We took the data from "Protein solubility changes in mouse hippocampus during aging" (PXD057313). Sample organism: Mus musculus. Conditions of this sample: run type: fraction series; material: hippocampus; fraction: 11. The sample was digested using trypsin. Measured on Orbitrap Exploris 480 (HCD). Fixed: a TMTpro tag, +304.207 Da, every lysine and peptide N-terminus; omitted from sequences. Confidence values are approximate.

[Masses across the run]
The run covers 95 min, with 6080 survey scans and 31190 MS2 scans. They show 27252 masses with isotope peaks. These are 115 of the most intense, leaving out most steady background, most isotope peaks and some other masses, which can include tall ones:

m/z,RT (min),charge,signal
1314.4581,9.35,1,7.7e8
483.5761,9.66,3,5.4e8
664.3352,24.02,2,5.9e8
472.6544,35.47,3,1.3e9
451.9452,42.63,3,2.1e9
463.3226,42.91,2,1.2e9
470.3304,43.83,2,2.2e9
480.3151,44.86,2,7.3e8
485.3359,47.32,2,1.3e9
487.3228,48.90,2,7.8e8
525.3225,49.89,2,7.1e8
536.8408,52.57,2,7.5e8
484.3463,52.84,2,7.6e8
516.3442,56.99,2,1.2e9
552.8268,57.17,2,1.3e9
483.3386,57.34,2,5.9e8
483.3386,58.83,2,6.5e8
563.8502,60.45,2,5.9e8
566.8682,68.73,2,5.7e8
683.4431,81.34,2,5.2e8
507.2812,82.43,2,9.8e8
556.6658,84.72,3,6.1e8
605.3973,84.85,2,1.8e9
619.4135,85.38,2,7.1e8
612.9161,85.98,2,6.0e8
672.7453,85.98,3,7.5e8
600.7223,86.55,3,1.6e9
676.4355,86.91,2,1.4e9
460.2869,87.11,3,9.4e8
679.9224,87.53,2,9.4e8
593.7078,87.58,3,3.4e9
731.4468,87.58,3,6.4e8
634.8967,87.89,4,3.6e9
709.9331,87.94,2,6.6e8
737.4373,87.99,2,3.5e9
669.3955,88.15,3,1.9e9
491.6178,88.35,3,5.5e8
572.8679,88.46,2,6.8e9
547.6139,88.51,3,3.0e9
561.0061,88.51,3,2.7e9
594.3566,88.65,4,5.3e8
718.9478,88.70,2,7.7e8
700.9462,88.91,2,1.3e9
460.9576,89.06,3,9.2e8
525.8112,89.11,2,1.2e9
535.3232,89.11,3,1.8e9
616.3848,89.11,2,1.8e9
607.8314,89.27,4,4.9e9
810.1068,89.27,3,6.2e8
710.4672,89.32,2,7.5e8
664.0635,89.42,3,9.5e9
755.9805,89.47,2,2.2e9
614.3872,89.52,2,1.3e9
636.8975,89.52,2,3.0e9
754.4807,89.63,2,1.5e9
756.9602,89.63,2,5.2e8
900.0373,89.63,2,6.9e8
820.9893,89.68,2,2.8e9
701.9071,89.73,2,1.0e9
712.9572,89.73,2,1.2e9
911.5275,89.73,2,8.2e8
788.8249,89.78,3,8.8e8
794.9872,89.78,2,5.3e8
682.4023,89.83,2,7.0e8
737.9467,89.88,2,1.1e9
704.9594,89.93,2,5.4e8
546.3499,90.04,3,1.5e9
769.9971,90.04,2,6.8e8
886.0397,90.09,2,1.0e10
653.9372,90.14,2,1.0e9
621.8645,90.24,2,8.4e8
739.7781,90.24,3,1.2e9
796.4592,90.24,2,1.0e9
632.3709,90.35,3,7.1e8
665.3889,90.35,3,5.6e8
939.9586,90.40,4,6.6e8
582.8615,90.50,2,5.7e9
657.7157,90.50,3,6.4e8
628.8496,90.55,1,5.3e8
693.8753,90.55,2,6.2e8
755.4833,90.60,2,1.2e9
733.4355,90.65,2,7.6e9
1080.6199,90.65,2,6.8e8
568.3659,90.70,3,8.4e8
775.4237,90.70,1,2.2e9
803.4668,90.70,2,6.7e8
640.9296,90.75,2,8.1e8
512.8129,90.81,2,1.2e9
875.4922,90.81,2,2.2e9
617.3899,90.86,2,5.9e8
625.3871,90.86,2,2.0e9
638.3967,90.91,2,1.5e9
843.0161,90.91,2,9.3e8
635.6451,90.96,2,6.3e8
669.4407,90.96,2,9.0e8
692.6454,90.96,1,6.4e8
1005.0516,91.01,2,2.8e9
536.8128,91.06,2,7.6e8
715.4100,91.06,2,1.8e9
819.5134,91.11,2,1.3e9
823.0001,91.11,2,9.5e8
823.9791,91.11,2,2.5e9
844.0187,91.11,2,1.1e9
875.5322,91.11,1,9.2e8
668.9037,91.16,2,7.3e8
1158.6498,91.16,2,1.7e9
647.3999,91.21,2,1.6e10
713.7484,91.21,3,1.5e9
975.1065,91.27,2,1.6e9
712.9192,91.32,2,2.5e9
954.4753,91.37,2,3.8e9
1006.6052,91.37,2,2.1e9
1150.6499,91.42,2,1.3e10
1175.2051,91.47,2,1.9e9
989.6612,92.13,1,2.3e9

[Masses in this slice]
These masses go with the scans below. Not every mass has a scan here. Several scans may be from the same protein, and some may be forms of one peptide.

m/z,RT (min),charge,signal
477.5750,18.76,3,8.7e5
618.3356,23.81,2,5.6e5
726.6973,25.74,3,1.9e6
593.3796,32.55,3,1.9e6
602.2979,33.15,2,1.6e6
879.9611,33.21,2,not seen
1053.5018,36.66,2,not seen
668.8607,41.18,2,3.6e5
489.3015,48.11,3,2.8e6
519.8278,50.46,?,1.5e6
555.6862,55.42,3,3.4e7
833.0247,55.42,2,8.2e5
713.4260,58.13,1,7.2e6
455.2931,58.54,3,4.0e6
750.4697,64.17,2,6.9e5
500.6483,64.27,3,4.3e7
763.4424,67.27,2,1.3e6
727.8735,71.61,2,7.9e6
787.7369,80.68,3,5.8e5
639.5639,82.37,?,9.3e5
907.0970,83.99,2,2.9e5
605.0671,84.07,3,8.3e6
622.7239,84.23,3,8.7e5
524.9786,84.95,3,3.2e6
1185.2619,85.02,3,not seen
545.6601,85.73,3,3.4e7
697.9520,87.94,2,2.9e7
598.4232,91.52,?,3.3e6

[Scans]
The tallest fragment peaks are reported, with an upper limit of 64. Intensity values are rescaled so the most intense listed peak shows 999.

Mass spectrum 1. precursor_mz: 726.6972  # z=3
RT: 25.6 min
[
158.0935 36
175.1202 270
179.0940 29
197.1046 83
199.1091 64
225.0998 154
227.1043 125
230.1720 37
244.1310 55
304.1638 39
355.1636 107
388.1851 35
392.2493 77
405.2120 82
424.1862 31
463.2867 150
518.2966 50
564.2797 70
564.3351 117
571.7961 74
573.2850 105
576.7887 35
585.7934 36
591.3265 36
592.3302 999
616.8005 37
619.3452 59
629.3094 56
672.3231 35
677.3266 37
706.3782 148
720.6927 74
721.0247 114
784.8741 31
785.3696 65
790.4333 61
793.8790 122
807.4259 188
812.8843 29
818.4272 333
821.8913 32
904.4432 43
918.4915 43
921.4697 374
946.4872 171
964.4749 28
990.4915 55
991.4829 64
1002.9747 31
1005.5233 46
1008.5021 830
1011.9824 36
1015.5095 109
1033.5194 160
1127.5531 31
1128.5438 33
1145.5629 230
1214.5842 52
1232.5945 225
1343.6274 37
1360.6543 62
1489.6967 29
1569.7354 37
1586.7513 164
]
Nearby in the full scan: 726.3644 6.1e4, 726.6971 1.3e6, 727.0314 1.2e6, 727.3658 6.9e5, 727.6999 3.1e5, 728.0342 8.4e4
Annotation: [(175.12, "y1 +R"), (304.16, "y2 +E"), (405.21, "y3 +T"), (518.30, "y4 +L"), (619.35, "y5 +T"), (706.38, "y6 +S"), (807.43, "y7 +T"), (921.47, "y8 +N"), (1008.50, "y9 +S"), (1145.56, "y10 +H"), (573.29, "y10(2+)"), (1232.59, "y11 +S"), (616.80, "y11(2+)"), (1360.65, "y12 +Q"), (1489.70, "y13 +E"), (1586.75, "y14 +P"), (793.88, "y14(2+)"), (392.25, "b1 +S"), (463.29, "b2 +A"), (592.33, "b3 +E"), (818.43, "b5 +PE"), (946.49, "b6 +Q"), (1033.52, "b7 +S"), (585.79, "b8(2+) +H"), (629.31, "b9(2+) +S"), (158.09, "y1-NH3"), (388.19, "y3-NH3"), (904.44, "y8-NH3"), (990.49, "y9-H2O"), (991.48, "y9-NH3"), (1127.55, "y10-H2O"), (1128.54, "y10-NH3"), (564.28, "y10-H2O(2+)"), (1214.58, "y11-H2O"), (1343.63, "y12-NH3"), (672.32, "y12-NH3(2+)"), (1569.74, "y14-NH3"), (784.87, "y14-H2O(2+)"), (785.37, "y14-NH3(2+)"), (1015.51, "b7-H2O"), (576.79, "b8-H2O(2+)"), (677.33, "b10-H2O(2+)"), (821.89, "b13-H2O(2+)"), (564.34, "a3"), (790.43, "a5"), (918.49, "a6"), (1005.52, "a7"), (720.69, "p-H2O(3+)"), (721.02, "p-NH3(3+)"), (197.10, "internal-SH-CO"), (199.11, "internal-EP-CO"), (225.10, "internal-SH"), (227.10, "internal-EP"), (355.16, "internal-PEQ")]
Sequences that fit:
1. SAEPEQSHSNTSTLTER 99%

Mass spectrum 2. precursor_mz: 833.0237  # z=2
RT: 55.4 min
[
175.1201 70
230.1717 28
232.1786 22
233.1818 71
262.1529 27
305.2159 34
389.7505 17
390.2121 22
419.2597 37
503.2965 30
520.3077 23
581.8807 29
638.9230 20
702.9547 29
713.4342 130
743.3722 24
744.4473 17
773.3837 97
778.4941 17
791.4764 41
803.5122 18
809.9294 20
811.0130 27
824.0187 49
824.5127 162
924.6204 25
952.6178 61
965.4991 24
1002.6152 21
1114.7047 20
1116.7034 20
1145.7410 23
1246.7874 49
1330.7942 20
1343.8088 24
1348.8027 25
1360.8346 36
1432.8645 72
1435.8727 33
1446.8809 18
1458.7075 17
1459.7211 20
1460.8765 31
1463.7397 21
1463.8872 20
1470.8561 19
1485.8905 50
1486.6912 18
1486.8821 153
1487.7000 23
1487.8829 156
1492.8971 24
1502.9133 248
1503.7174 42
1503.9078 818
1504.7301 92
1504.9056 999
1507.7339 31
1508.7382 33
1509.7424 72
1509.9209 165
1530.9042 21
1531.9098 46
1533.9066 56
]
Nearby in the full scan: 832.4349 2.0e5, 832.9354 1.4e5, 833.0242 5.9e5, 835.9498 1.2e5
Annotation: [(175.12, "y1 +R"), (262.15, "y2 +S"), (390.21, "y3 +Q"), (503.30, "y4 +L"), (713.43, "y6 +PL"), (1145.74, "y7 +K"), (1246.79, "y8 +T"), (419.26, "b1 +N"), (520.31, "b2 +T"), (952.62, "b3 +K"), (581.88, "b5(2+) +PL"), (924.62, "a3"), (824.02, "p-H2O(2+)"), (824.51, "p-NH3(2+)"), (305.22, "cleaved tag")]
Sequences that fit:
1. NTKPLLQSR 99%

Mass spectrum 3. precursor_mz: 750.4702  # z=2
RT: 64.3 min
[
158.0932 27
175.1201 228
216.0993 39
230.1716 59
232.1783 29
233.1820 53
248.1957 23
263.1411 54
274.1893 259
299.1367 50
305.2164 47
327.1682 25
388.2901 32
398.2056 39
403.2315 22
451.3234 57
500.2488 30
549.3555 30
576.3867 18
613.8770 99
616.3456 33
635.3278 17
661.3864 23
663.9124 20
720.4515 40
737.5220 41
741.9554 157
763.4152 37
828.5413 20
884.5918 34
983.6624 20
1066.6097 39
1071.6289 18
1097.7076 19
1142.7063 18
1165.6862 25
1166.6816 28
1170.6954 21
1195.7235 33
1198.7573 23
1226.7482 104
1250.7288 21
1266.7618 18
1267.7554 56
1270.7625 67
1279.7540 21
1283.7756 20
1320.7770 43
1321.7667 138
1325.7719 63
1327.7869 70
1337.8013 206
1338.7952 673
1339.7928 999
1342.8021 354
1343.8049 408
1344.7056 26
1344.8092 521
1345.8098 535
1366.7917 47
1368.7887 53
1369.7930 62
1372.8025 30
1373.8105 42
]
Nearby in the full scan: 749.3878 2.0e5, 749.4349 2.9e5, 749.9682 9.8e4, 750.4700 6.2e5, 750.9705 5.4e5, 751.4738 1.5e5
Annotation: [(175.12, "y1 +R"), (274.19, "y2 +V"), (403.23, "y3 +E"), (616.35, "y5 +VN"), (763.42, "y6 +F"), (737.52, "b1 +K"), (884.59, "b2 +F"), (983.66, "b3 +V"), (1097.71, "b4 +N"), (549.36, "b4(2+)"), (1226.75, "b5 +E"), (613.88, "b5(2+)"), (158.09, "y1-NH3"), (500.25, "y4-NH3"), (1198.76, "a5"), (741.96, "p-NH3(2+)"), (305.22, "cleaved tag")]
Sequences that fit:
1. KFVNEVR 99%

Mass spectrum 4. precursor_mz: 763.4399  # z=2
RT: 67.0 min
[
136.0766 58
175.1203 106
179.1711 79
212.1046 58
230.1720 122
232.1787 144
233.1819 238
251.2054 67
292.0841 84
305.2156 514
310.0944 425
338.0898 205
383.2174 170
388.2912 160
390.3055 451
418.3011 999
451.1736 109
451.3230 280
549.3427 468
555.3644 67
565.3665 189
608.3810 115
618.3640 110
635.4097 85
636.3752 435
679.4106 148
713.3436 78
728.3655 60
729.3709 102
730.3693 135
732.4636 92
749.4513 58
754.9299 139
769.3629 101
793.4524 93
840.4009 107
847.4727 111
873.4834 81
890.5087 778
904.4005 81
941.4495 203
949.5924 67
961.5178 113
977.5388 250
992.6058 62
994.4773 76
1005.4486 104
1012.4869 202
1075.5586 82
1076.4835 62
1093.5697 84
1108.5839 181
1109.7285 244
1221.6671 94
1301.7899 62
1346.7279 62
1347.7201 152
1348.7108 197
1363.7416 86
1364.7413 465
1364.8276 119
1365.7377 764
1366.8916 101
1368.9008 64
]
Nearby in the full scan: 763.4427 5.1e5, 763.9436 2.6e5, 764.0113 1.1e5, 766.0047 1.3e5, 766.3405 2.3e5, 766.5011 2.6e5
Annotation: [(451.32, "y1 +K"), (565.37, "y2 +N"), (679.41, "y3 +N"), (793.45, "y4 +N"), (890.51, "y5 +P"), (977.54, "y6 +S"), (1108.58, "y7 +M"), (418.30, "b1 +I"), (549.34, "b2 +M"), (636.38, "b3 +S"), (847.47, "b5 +PN"), (961.52, "b6 +N"), (1075.56, "b7 +N"), (873.48, "y5-NH3"), (618.36, "b3-H2O"), (390.31, "a1"), (608.38, "a3"), (754.93, "p-NH3(2+)"), (212.10, "internal-PN"), (305.22, "cleaved tag")]
Sequences that fit:
1. IMSPNNNK 99%

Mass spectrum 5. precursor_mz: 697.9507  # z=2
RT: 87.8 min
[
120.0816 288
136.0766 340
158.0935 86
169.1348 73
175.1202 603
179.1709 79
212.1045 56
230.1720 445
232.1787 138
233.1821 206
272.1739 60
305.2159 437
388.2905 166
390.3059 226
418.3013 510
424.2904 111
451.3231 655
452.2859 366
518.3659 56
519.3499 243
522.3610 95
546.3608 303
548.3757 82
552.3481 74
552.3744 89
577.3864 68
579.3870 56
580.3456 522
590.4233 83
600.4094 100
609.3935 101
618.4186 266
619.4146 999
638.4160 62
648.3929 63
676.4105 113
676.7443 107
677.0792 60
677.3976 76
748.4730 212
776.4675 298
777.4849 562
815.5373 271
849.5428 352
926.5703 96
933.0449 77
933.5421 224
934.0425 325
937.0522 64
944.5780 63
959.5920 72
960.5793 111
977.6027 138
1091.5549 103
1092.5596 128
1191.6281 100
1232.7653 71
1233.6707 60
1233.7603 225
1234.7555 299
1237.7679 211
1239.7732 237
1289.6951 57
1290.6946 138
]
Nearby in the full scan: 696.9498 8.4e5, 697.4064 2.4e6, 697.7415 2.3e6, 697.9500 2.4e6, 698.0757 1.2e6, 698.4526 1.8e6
Annotation: [(451.32, "y1 +K"), (552.37, "y2 +T"), (849.54, "y5 +PSL"), (977.60, "y6 +Q"), (418.30, "b1 +I"), (546.36, "b2 +Q"), (944.58, "b6"), (959.59, "y6-H2O"), (960.58, "y6-NH3"), (926.57, "b6-H2O"), (390.31, "a1"), (518.37, "a2"), (305.22, "cleaved tag")]
Sequences that fit:
1. IQPSLTK 90%

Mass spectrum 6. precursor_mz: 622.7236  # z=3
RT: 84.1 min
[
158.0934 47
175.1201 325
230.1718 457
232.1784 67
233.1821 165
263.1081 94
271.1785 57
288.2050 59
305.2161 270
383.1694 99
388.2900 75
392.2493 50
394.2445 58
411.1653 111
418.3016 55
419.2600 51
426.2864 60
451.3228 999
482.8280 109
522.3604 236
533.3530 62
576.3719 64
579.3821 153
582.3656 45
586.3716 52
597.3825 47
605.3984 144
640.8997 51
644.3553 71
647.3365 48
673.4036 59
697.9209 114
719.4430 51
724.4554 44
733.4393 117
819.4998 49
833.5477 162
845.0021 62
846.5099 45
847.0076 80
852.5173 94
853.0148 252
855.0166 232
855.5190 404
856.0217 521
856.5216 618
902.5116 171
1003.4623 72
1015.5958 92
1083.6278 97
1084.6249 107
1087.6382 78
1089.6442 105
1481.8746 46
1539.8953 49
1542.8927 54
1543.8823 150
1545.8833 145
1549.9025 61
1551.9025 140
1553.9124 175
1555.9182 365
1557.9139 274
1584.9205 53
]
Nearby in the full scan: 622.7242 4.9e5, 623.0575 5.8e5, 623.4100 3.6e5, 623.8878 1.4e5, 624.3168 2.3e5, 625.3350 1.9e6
Annotation: [(175.12, "y1 +R"), (288.21, "y2 +L"), (586.37, "y5 +NAI"), (673.40, "y6 +S"), (902.51, "y8 +TQ"), (1015.60, "y9 +I"), (724.46, "y10(2+) +K"), (419.26, "b1 +N"), (426.29, "b2(2+) +K"), (482.83, "b3(2+) +I"), (533.35, "b4(2+) +T"), (597.38, "b5(2+) +Q"), (640.90, "b6(2+) +S"), (697.92, "b7(2+) +N"), (733.44, "b8(2+) +A"), (158.09, "y1-NH3"), (271.18, "y2-NH3"), (833.55, "b2-H2O"), (305.22, "cleaved tag")]
Sequences that fit:
1. NKITQSNAILR 99%

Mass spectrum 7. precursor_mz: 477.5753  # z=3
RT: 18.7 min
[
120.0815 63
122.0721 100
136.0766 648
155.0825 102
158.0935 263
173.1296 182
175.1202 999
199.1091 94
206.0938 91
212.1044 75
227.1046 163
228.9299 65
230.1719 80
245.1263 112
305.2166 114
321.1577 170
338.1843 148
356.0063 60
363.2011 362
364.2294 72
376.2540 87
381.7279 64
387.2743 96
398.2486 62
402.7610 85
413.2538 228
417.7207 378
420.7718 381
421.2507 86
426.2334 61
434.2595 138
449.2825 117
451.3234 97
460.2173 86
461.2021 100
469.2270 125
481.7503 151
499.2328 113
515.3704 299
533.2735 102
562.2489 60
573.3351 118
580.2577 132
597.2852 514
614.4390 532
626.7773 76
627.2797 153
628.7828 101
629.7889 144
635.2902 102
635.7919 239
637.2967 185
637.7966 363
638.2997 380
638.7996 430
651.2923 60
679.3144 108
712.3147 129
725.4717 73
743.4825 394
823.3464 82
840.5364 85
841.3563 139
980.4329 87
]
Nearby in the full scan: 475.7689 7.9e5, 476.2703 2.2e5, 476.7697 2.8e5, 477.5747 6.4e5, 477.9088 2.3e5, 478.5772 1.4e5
Annotation: [(175.12, "y1 +R"), (338.18, "y2 +Y"), (469.23, "y3 +M"), (597.29, "y4 +Q"), (712.31, "y5 +D"), (841.36, "y6 +E"), (499.23, "y7(2+) +R"), (434.26, "b1 +E"), (417.72, "b4(2+) +RED"), (481.75, "b5(2+) +Q"), (158.09, "y1-NH3"), (321.16, "y2-NH3"), (580.26, "y4-NH3"), (823.35, "y6-H2O"), (980.43, "y7-NH3"), (573.34, "b2-NH3"), (136.08, "Y immonium"), (305.22, "cleaved tag")]
Sequences that fit:
1. EREDQMYR 99%

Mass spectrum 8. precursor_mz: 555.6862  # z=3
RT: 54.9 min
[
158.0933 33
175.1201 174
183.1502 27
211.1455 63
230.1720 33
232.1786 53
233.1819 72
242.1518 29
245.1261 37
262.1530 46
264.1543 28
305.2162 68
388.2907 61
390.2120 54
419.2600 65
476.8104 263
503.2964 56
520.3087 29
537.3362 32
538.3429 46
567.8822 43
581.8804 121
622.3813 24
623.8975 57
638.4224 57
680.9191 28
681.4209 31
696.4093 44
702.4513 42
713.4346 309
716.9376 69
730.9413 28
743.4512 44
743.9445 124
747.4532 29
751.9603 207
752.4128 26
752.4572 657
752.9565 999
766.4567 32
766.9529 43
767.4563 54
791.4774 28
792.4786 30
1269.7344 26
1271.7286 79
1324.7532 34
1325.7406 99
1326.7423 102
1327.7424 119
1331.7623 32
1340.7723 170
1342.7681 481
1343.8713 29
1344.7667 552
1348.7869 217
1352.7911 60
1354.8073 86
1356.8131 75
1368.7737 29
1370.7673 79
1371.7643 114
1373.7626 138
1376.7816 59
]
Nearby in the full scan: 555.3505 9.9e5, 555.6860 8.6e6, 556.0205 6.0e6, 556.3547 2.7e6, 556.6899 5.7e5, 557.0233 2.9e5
Same neutral mass as scan 2, in a different charge state and at about the same time. The peaks in common include scan 2's b1, b2, b5(2+), y1, y2, y3, y4 and y6.
Annotation: [(175.12, "y1 +R"), (262.15, "y2 +S"), (390.21, "y3 +Q"), (503.30, "y4 +L"), (713.43, "y6 +PL"), (623.90, "y8(2+) +TK"), (419.26, "b1 +N"), (520.31, "b2 +T"), (476.81, "b3(2+) +K"), (581.88, "b5(2+) +PL"), (638.42, "b6(2+) +L"), (702.45, "b7(2+) +Q"), (158.09, "y1-NH3"), (245.13, "y2-NH3"), (696.41, "y6-NH3"), (305.22, "cleaved tag")]
Sequences that fit:
1. NTKPLLQSR 99%

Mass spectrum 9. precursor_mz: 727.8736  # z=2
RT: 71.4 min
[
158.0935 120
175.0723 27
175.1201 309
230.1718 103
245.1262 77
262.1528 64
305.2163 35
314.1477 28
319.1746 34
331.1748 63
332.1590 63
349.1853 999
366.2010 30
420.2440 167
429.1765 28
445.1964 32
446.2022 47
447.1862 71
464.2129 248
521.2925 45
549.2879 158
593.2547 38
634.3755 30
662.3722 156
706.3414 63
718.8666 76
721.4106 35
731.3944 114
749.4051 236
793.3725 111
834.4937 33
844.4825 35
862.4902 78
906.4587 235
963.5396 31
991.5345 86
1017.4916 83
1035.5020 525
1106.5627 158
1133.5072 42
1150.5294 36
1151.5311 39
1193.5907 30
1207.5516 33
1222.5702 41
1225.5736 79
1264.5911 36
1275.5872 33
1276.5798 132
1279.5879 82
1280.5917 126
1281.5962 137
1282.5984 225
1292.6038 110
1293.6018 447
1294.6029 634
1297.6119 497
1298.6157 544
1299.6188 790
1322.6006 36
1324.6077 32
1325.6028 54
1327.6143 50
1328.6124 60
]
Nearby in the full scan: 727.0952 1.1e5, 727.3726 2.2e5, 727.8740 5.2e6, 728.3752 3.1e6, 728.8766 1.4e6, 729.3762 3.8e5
Annotation: [(175.12, "y1 +R"), (262.15, "y2 +S"), (349.19, "y3 +S"), (464.21, "y4 +D"), (593.25, "y5 +E"), (706.34, "y6 +L"), (793.37, "y7 +S"), (906.46, "y8 +L"), (1035.50, "y9 +E"), (420.24, "b1 +D"), (549.29, "b2 +E"), (662.37, "b3 +L"), (749.41, "b4 +S"), (862.49, "b5 +L"), (991.53, "b6 +E"), (1106.56, "b7 +D"), (1193.59, "b8 +S"), (158.09, "y1-NH3"), (245.13, "y2-NH3"), (331.17, "y3-H2O"), (332.16, "y3-NH3"), (446.20, "y4-H2O"), (447.19, "y4-NH3"), (1017.49, "y9-H2O"), (731.39, "b4-H2O"), (844.48, "b5-H2O"), (521.29, "a2"), (634.38, "a3"), (721.41, "a4"), (834.49, "a5"), (963.54, "a6"), (718.87, "p-H2O(2+)"), (175.07, "internal-SS"), (445.20, "internal-SLED"), (305.22, "cleaved tag")]
Sequences that fit:
1. DELSLEDSSR 99%

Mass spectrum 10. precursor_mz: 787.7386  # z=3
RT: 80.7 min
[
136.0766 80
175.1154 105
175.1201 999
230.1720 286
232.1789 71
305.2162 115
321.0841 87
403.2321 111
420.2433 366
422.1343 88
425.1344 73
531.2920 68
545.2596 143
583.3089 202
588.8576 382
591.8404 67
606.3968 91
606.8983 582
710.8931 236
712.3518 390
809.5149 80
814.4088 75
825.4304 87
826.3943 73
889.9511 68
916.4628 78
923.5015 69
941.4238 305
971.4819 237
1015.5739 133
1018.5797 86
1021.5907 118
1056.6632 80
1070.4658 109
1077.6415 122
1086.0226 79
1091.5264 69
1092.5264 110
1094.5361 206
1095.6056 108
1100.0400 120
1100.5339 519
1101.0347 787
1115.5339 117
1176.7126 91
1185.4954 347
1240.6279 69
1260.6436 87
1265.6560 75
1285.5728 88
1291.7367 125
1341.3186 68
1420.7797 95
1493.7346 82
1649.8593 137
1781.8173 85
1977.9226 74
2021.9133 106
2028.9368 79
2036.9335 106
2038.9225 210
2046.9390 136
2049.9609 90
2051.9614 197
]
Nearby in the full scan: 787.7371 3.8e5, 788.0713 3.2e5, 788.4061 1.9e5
Annotation: [(175.12, "y1 +R"), (403.23, "y3 +LD"), (531.29, "y4 +Q"), (1077.64, "y6 +NK"), (1176.71, "y7 +V"), (588.86, "y7(2+)"), (1291.74, "y8 +D"), (1420.78, "y9 +E"), (710.89, "y9(2+)"), (1649.86, "y11 +ND"), (825.43, "y11(2+)"), (889.95, "y12(2+) +E"), (971.48, "y13(2+) +Y"), (420.24, "b1 +D"), (583.31, "b2 +Y"), (712.35, "b3 +E"), (826.39, "b4 +N"), (941.42, "b5 +D"), (1070.47, "b6 +E"), (1185.50, "b7 +D"), (136.08, "Y immonium"), (305.22, "cleaved tag")]
Sequences that fit:
1. DYENDEDVNKQLDR 99%

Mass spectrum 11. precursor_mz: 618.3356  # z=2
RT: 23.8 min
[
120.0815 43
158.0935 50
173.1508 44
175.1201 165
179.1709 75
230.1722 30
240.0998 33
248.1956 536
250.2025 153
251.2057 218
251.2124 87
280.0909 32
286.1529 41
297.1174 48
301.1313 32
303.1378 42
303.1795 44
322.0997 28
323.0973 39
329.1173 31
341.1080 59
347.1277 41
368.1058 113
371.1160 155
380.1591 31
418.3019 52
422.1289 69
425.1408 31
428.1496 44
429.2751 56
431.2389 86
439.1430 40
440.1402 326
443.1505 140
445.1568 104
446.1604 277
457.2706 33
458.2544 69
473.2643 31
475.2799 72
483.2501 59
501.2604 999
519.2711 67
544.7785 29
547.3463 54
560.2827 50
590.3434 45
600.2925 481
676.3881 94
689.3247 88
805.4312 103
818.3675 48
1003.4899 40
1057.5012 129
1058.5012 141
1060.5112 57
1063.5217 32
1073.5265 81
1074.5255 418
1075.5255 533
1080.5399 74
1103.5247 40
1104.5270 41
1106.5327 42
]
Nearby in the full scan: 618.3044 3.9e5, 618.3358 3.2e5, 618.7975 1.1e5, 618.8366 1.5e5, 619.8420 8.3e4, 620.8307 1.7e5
Annotation: [(175.12, "y1 +R"), (303.18, "y2 +Q"), (431.24, "y3 +Q"), (560.28, "y4 +E"), (689.32, "y5 +E"), (818.37, "y6 +E"), (418.30, "b1 +L"), (547.35, "b2 +E"), (676.39, "b3 +E"), (805.43, "b4 +E"), (158.09, "y1-NH3"), (286.15, "y2-NH3")]
Sequences that fit:
1. LEEEQQR 90%

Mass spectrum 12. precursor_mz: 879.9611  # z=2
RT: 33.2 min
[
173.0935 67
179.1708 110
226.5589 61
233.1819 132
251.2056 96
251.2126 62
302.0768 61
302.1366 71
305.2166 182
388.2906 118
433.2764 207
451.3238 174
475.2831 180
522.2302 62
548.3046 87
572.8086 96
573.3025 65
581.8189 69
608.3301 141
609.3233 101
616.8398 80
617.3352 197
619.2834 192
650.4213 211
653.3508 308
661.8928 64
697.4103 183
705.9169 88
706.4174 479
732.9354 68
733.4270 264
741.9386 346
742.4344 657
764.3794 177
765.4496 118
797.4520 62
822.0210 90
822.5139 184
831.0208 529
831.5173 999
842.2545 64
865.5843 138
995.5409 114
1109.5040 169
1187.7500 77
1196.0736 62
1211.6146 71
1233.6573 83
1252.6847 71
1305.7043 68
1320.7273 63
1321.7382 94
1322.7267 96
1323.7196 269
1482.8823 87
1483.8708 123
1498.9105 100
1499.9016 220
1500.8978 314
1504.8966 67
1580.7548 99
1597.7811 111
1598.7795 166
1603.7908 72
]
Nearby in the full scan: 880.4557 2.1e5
Annotation: [(451.32, "y1 +K"), (650.42, "y3 +AQ"), (765.45, "y4 +D"), (995.54, "y6 +TE"), (1211.61, "y8 +TD"), (433.28, "b1 +Q"), (548.30, "b2 +D"), (764.38, "b4 +TD"), (1109.50, "b7 +TED"), (305.22, "cleaved tag")]
Sequences that fit:
1. QDTDTEDAQK 90%

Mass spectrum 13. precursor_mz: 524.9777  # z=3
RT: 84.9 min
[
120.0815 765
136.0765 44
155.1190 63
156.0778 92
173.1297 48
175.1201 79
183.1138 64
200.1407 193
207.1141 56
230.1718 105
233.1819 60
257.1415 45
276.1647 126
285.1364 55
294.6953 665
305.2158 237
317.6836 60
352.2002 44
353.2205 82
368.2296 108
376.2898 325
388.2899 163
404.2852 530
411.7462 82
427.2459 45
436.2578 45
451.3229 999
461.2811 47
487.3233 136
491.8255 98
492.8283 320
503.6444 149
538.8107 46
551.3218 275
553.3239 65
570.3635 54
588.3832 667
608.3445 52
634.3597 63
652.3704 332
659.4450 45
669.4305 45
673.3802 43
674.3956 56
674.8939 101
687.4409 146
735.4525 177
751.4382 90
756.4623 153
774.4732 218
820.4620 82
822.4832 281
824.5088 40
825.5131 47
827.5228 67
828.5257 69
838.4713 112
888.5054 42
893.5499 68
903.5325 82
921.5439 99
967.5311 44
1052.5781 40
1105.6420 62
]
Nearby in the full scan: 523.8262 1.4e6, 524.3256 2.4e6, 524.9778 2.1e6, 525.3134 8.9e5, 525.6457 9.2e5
Annotation: [(451.32, "y1 +K"), (588.38, "y2 +H"), (294.70, "y2(2+)"), (735.45, "y3 +F"), (368.23, "y3(2+)"), (822.48, "y4 +S"), (411.75, "y4(2+)"), (461.28, "y5(2+) +V"), (404.29, "b1 +V"), (551.32, "b2 +M[Oxidation]"), (652.37, "b3 +T"), (751.44, "b4 +V"), (838.47, "b5 +S"), (1105.64, "y7-CH4SO"), (487.32, "b2-CH4SO"), (634.36, "b3-H2O"), (687.44, "b4-CH4SO"), (774.47, "b5-CH4SO"), (820.46, "b5-H2O"), (921.54, "b6-CH4SO"), (967.53, "b6-H2O"), (376.29, "a1"), (503.64, "p-CH4SO(3+)"), (257.14, "internal-FH-CO"), (285.14, "internal-FH"), (120.08, "F immonium"), (305.22, "cleaved tag")]
Sequences that fit:
1. VM[Oxidation]TVSFHK 99%

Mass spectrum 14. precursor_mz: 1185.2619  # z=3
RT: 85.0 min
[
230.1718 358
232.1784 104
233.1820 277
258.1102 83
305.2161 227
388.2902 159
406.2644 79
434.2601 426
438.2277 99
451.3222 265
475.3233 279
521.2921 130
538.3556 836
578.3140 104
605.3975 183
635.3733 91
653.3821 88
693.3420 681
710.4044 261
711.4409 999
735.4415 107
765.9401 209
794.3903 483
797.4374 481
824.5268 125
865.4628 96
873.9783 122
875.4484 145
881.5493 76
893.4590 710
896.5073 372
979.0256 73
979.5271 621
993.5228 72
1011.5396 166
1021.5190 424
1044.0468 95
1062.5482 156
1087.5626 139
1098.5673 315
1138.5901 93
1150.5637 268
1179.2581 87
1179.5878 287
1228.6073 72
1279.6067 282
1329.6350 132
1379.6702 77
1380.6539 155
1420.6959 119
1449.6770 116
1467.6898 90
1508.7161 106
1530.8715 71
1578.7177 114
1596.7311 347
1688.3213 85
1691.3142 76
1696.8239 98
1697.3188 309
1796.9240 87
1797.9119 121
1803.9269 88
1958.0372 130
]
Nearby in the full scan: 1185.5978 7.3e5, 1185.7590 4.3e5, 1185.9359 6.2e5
Annotation: [(451.32, "y1 +K"), (538.36, "y2 +S"), (653.38, "y3 +D"), (710.40, "y4 +G"), (797.44, "y5 +S"), (896.51, "y6 +V"), (1011.54, "y7 +D"), (1098.57, "y8 +S"), (1530.87, "y9 +K"), (765.94, "y9(2+)"), (873.98, "y11(2+) +SE"), (1958.04, "y13 +PN"), (979.53, "y13(2+)"), (1044.05, "y14(2+) +E"), (1087.56, "y15(2+) +S"), (434.26, "b1 +E"), (521.29, "b2 +S"), (578.31, "b3 +G"), (693.34, "b4 +D"), (794.39, "b5 +T"), (893.46, "b6 +V"), (1021.52, "b7 +Q"), (1150.56, "b8 +E"), (1279.61, "b9 +E"), (1380.65, "b10 +T"), (1467.69, "b11 +S"), (1596.73, "b12 +E"), (1228.61, "b17(2+)"), (1329.64, "b19(2+) +SD"), (1508.72, "b23(2+)"), (635.37, "y3-H2O"), (993.52, "y7-H2O"), (865.46, "y11-NH3(2+)"), (875.45, "b6-H2O"), (1449.68, "b11-H2O"), (1578.72, "b12-H2O"), (406.26, "a1"), (1179.26, "p-H2O(3+)"), (1179.59, "p-NH3(3+)"), (258.11, "internal-QE"), (305.22, "cleaved tag")]
Sequences that fit:
1. ESGDTVQEETSEPNSEKSDVSGDSK 99%

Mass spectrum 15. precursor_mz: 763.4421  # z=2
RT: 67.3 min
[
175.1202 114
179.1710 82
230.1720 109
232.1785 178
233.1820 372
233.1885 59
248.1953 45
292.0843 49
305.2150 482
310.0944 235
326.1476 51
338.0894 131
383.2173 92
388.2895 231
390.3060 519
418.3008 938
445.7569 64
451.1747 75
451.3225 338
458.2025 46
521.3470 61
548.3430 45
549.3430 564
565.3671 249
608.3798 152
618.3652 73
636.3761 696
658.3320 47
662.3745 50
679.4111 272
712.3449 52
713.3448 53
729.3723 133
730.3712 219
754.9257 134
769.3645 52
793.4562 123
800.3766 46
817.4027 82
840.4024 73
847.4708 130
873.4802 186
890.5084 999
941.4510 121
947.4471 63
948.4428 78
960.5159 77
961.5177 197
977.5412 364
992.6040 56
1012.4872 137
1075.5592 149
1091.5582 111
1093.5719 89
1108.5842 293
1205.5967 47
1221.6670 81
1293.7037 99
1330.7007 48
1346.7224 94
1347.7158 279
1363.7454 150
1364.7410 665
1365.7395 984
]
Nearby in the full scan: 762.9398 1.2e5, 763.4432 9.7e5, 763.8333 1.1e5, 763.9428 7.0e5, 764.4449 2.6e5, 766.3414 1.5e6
The same precursor as scan 4 and at about the same time. Recurring here: scan 4's b7, y1, y2, y3, y4, y5, y6 and y7.
Annotation: [(451.32, "y1 +K"), (565.37, "y2 +N"), (679.41, "y3 +N"), (793.46, "y4 +N"), (890.51, "y5 +P"), (445.76, "y5(2+)"), (977.54, "y6 +S"), (1108.58, "y7 +M"), (418.30, "b1 +I"), (549.34, "b2 +M"), (636.38, "b3 +S"), (847.47, "b5 +PN"), (961.52, "b6 +N"), (1075.56, "b7 +N"), (548.34, "y2-NH3"), (873.48, "y5-NH3"), (960.52, "y6-NH3"), (1091.56, "y7-NH3"), (618.37, "b3-H2O"), (390.31, "a1"), (521.35, "a2"), (608.38, "a3"), (754.93, "p-NH3(2+)"), (326.15, "internal-PNN"), (305.22, "cleaved tag")]
Sequences that fit:
1. IMSPNNNK 99%

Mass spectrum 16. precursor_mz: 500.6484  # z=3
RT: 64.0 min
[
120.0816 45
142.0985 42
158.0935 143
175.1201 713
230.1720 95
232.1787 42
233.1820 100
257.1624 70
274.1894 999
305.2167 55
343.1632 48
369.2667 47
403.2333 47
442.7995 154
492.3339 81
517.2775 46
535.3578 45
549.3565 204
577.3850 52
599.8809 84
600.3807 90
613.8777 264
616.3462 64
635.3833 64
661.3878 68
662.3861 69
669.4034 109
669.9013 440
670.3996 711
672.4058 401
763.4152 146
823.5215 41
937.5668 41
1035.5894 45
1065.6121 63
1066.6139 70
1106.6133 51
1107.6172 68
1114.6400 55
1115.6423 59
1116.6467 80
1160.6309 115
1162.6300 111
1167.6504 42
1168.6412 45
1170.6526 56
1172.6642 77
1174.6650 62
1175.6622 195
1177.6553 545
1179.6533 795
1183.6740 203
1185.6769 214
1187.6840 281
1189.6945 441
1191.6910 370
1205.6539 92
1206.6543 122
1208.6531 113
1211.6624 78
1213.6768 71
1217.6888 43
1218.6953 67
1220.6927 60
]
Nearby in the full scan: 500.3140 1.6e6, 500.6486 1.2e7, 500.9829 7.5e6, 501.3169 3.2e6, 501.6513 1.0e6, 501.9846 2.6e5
The same neutral mass as scan 3, at another charge and at about the same time. The peaks in common include scan 3's b4(2+), b5(2+), y1, y2, y3, y5 and y6.
Annotation: [(175.12, "y1 +R"), (274.19, "y2 +V"), (403.23, "y3 +E"), (517.28, "y4 +N"), (616.35, "y5 +V"), (763.42, "y6 +F"), (369.27, "b1(2+) +K"), (442.80, "b2(2+) +F"), (492.33, "b3(2+) +V"), (549.36, "b4(2+) +N"), (613.88, "b5(2+) +E"), (158.09, "y1-NH3"), (257.16, "y2-NH3"), (343.16, "internal-VNE"), (120.08, "F immonium"), (305.22, "cleaved tag")]
Sequences that fit:
1. KFVNEVR 99%

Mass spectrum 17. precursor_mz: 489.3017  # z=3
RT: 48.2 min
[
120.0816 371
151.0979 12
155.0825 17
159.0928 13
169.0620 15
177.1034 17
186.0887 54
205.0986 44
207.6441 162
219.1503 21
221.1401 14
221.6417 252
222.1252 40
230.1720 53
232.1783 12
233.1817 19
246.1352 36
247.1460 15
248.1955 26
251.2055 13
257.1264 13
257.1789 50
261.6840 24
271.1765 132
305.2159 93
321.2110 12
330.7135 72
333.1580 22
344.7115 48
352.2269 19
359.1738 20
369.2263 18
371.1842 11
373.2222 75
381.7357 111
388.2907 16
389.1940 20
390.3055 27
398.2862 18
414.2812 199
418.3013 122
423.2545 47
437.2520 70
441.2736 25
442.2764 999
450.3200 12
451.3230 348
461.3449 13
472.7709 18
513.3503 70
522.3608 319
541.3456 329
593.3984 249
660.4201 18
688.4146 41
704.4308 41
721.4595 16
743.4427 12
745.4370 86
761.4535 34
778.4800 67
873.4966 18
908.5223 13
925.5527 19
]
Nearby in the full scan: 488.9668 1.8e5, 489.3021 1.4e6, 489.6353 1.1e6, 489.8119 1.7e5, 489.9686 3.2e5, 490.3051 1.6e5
Annotation: [(451.32, "y1 +K"), (522.36, "y2 +A"), (261.68, "y2(2+)"), (593.40, "y3 +A"), (721.46, "y4 +Q"), (778.48, "y5 +G"), (925.55, "y6 +F"), (442.28, "b1 +H"), (221.64, "b1(2+)"), (541.35, "b2 +V"), (271.18, "b2(2+)"), (688.41, "b3 +F"), (344.71, "b3(2+)"), (745.44, "b4 +G"), (373.22, "b4(2+)"), (873.50, "b5 +Q"), (437.25, "b5(2+)"), (472.77, "b6(2+) +A"), (704.43, "y4-NH3"), (761.45, "y5-NH3"), (908.52, "y6-NH3"), (414.28, "a1"), (513.35, "a2"), (660.42, "a3"), (177.10, "internal-FG-CO"), (186.09, "internal-GQ"), (205.10, "internal-FG"), (219.15, "internal-VF-CO"), (247.15, "internal-VF"), (257.13, "internal-GQA"), (333.16, "internal-FGQ"), (120.08, "F immonium"), (305.22, "cleaved tag")]
Sequences that fit:
1. HVFGQAAK 99%

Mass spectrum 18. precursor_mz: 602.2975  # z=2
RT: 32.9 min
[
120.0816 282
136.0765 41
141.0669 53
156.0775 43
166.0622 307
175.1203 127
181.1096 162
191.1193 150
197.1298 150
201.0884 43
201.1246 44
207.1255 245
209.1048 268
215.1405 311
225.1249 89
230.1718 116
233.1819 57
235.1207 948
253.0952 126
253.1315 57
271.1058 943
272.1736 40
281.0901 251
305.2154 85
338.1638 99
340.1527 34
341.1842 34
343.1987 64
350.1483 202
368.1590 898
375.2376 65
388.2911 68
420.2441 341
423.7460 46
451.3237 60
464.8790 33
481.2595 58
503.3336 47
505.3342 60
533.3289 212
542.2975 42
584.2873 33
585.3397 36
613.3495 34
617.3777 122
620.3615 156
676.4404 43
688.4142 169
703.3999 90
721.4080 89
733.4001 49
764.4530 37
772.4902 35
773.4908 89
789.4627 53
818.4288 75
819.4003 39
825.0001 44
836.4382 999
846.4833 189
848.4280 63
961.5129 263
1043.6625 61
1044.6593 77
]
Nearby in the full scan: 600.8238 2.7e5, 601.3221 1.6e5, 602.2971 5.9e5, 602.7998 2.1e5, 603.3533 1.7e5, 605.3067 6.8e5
Annotation: [(271.11, "y2 +HD"), (368.16, "y3 +P"), (420.24, "b1 +D"), (533.33, "b2 +I"), (620.36, "b3 +S"), (721.41, "b4 +T"), (836.44, "b5 +D"), (253.10, "y2-H2O"), (350.15, "y3-H2O"), (703.40, "b4-H2O"), (818.43, "b5-H2O"), (505.33, "a2"), (201.12, "internal-IS"), (207.13, "internal-PH-CO"), (235.12, "internal-PH"), (305.22, "cleaved tag")]
Sequences that fit:
1. DISTDPHD 98%

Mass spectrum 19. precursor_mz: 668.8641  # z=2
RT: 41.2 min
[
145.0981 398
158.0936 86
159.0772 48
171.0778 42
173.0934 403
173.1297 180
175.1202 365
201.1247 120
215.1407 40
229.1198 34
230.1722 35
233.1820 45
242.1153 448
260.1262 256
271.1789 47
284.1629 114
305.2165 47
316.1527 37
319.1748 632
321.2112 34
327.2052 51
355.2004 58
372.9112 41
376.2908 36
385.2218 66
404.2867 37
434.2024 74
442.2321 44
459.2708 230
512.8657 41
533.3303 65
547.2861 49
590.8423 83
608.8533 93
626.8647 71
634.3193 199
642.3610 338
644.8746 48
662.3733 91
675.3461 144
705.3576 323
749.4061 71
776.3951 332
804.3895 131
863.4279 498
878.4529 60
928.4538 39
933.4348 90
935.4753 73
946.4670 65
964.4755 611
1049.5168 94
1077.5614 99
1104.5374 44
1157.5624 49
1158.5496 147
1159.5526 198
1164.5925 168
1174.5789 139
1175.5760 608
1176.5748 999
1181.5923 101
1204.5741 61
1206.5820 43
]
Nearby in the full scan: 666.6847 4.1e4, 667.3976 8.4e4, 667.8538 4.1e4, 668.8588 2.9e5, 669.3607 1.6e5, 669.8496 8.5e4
Annotation: [(175.12, "y1 +R"), (459.27, "y4 +GNL"), (675.35, "y6 +SE"), (804.39, "y7 +E"), (933.43, "y8 +E"), (404.29, "b1 +V"), (533.33, "b2 +E"), (662.37, "b3 +E"), (749.41, "b4 +S"), (878.45, "b5 +E"), (935.48, "b6 +G"), (1049.52, "b7 +N"), (158.09, "y1-NH3"), (271.18, "y2-NH3"), (385.22, "y3-NH3"), (376.29, "a1"), (305.22, "cleaved tag")]
Sequences that fit:
1. VEESEGNLR 90%

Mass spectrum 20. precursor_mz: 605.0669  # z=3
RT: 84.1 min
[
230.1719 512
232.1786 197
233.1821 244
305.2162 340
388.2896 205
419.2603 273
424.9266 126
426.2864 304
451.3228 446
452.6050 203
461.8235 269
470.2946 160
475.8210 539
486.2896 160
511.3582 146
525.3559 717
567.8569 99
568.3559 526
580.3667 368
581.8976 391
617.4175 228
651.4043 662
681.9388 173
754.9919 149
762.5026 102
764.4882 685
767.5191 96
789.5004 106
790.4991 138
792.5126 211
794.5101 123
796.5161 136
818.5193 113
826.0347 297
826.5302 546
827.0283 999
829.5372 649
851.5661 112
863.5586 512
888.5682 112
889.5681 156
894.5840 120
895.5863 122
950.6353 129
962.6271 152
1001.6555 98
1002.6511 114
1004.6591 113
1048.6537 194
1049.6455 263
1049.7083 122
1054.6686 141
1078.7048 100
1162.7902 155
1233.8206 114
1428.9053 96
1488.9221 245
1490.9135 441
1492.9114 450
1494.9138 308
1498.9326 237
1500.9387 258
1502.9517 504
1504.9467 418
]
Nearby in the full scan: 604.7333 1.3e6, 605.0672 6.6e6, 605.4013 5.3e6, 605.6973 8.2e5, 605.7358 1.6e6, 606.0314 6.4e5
Annotation: [(451.32, "y1 +K"), (580.37, "y2 +E"), (651.40, "y3 +A"), (764.49, "y4 +I"), (863.56, "y5 +V"), (962.63, "y6 +V"), (419.26, "b1 +N"), (851.57, "b2 +K"), (426.29, "b2(2+)"), (950.64, "b3 +V"), (475.82, "b3(2+)"), (1049.71, "b4 +V"), (525.36, "b4(2+)"), (1162.79, "b5 +I"), (581.90, "b5(2+)"), (1233.82, "b6 +A"), (617.42, "b6(2+)"), (681.94, "b7(2+) +E"), (305.22, "cleaved tag")]
Sequences that fit:
1. NKVVIAEK 99%

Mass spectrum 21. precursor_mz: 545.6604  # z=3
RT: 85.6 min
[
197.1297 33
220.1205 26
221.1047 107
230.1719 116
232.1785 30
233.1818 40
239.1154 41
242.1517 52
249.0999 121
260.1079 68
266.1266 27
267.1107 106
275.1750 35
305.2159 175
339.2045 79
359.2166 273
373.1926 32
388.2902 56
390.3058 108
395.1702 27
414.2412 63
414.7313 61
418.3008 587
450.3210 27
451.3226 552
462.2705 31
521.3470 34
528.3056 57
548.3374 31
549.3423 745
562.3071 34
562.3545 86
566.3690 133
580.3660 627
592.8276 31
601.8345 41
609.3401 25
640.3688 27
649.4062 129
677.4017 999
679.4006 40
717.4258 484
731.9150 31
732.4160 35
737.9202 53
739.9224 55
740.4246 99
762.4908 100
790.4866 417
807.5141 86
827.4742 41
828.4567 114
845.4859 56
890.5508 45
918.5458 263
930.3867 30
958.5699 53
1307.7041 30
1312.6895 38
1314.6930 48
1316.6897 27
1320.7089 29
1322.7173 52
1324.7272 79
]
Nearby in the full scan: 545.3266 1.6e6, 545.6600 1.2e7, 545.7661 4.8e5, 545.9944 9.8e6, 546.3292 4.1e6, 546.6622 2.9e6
Annotation: [(451.32, "y1 +K"), (580.37, "y2 +E"), (717.43, "y3 +H"), (359.22, "y3(2+)"), (845.49, "y4 +Q"), (958.57, "y5 +L"), (609.34, "y7(2+) +MQ"), (418.30, "b1 +L"), (549.34, "b2 +M"), (677.40, "b3 +Q"), (790.49, "b4 +L"), (918.55, "b5 +Q"), (528.31, "b6(2+) +H"), (592.83, "b7(2+) +E"), (562.35, "y2-H2O"), (827.47, "y4-H2O"), (828.46, "y4-NH3"), (414.24, "y4-H2O(2+)"), (414.73, "y4-NH3(2+)"), (390.31, "a1"), (521.35, "a2"), (649.41, "a3"), (762.49, "a4"), (890.55, "a5"), (239.12, "internal-HE-CO"), (242.15, "internal-QL"), (249.10, "internal-HE-H2O"), (260.11, "internal-MQ"), (266.13, "internal-QH"), (267.11, "internal-HE"), (373.19, "internal-MQL"), (395.17, "internal-QHE"), (305.22, "cleaved tag")]
Sequences that fit:
1. LMQLQHEK 99%

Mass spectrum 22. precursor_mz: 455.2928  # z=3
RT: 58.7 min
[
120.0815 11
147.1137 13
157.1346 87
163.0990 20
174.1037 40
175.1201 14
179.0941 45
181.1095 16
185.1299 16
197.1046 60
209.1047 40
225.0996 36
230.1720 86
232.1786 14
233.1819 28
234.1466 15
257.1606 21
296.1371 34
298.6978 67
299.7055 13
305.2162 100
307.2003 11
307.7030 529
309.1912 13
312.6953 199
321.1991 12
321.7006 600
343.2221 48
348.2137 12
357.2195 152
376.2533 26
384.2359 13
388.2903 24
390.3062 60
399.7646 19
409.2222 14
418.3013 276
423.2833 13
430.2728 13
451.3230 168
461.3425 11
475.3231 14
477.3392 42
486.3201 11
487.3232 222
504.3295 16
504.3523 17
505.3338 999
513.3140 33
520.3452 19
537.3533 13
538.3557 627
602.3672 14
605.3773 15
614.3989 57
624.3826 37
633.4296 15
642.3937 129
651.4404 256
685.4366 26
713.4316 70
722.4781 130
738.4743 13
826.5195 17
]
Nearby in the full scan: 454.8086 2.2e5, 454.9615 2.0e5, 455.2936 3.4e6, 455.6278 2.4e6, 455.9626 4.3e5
Annotation: [(451.32, "y1 +K"), (538.36, "y2 +S"), (651.44, "y3 +I"), (722.48, "y4 +A"), (430.27, "y5(2+) +H"), (418.30, "b1 +L"), (505.33, "b2 +S"), (642.39, "b3 +H"), (321.70, "b3(2+)"), (713.43, "b4 +A"), (357.22, "b4(2+)"), (826.52, "b5 +I"), (520.35, "y2-H2O"), (633.43, "y3-H2O"), (487.32, "b2-H2O"), (624.38, "b3-H2O"), (312.70, "b3-H2O(2+)"), (348.21, "b4-H2O(2+)"), (390.31, "a1"), (477.34, "a2"), (614.40, "a3"), (685.44, "a4"), (157.13, "internal-AI-CO"), (181.11, "internal-HA-CO"), (185.13, "internal-AI"), (197.10, "internal-SH-CO"), (209.10, "internal-HA"), (225.10, "internal-SH"), (296.14, "internal-SHA"), (409.22, "internal-SHAI"), (305.22, "cleaved tag")]
Sequences that fit:
1. LSHAISK 99%

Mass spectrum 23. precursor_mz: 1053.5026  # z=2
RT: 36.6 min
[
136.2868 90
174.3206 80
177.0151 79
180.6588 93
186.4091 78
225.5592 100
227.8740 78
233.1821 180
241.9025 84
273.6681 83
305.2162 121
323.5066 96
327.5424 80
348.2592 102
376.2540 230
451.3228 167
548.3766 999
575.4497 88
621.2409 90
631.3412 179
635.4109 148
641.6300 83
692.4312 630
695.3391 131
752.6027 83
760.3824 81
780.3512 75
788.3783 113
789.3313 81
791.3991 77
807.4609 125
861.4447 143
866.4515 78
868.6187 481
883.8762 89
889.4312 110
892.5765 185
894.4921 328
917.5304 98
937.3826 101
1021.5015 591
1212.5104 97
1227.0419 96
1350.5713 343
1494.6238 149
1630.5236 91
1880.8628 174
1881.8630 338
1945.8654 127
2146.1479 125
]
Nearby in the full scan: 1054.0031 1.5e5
Annotation: [(451.32, "y1 +K"), (548.38, "y2 +P"), (635.41, "y3 +S"), (692.43, "y4 +G"), (807.46, "y5 +D"), (894.49, "y6 +S"), (376.25, "b1 +A"), (695.34, "b4 +M[Oxidation]GD"), (1212.51, "b9"), (631.34, "b4-CH4SO"), (760.38, "b5-CH4SO"), (889.43, "b6-CH4SO"), (1350.57, "b11-CH4SO"), (1494.62, "b13-CH4SO"), (348.26, "a1"), (1021.50, "p-CH4SO(2+)"), (305.22, "cleaved tag")]
Sequences that fit:
1. AM[Oxidation]GDEESGDSDGSPK 99%

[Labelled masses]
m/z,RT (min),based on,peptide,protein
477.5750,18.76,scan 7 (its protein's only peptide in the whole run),EREDQMYR,Spg7 (rests on one peptide)
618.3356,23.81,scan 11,LEEEQQR,Crocc (or a close relative)
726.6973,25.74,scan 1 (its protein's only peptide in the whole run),SAEPEQSHSNTSTLTER,Ralgapa1 (rests on one peptide)
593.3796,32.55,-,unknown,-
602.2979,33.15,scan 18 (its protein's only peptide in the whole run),DISTDPHD,Tmem141 (rests on one peptide)
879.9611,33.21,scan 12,QDTDTEDAQK,Ppp1r9a
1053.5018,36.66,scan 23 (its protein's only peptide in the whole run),AM[Oxidation]GDEESGDSDGSPK,Dlgap3 (rests on one peptide)
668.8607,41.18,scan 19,VEESEGNLR,Crocc
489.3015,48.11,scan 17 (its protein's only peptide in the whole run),HVFGQAAK,Coro6 (rests on one peptide)
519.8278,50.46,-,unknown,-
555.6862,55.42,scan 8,NTKPLLQSR,Ap3b2 (or a close relative)
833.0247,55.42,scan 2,NTKPLLQSR,Ap3b2 (or a close relative)
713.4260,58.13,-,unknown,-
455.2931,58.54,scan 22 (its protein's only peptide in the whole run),LSHAISK,Dtnb (rests on one peptide)
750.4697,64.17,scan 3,KFVNEVR,Atp6v0a1 (or a close relative)
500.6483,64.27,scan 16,KFVNEVR,Atp6v0a1 (or a close relative)
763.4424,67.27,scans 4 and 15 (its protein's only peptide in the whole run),IMSPNNNK,Baz1b (rests on one peptide)
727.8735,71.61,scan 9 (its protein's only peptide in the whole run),DELSLEDSSR,Stim2 (rests on one peptide)
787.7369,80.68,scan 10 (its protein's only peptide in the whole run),DYENDEDVNKQLDR,Trappc3 (rests on one peptide)
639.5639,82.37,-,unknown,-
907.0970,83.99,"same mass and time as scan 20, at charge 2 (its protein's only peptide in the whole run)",NKVVIAEK,Nap1l4 (rests on one peptide)
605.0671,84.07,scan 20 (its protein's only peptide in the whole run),NKVVIAEK,Nap1l4 (rests on one peptide)
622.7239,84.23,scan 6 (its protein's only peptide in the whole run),NKITQSNAILR,Gstm5 (rests on one peptide)
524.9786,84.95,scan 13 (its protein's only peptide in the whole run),VM[Oxidation]TVSFHK,Hdac1 (or a close relative) (rests on one peptide)
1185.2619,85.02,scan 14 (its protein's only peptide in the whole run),ESGDTVQEETSEPNSEKSDVSGDSK,Pak1ip1 (rests on one peptide)
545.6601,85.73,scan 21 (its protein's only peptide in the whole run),LMQLQHEK,Ccdc6 (rests on one peptide)
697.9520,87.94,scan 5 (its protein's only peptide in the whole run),IQPSLTK,Fbxo38 (rests on one peptide)
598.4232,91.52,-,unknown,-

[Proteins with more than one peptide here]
- Scans 11 and 19: 2 peptides of Rootletin (Crocc, Q8CJ40). These scans cover residues 224-230 and 1710-1718 of its 2009 residues. 1 of the peptides could also come from a close relative.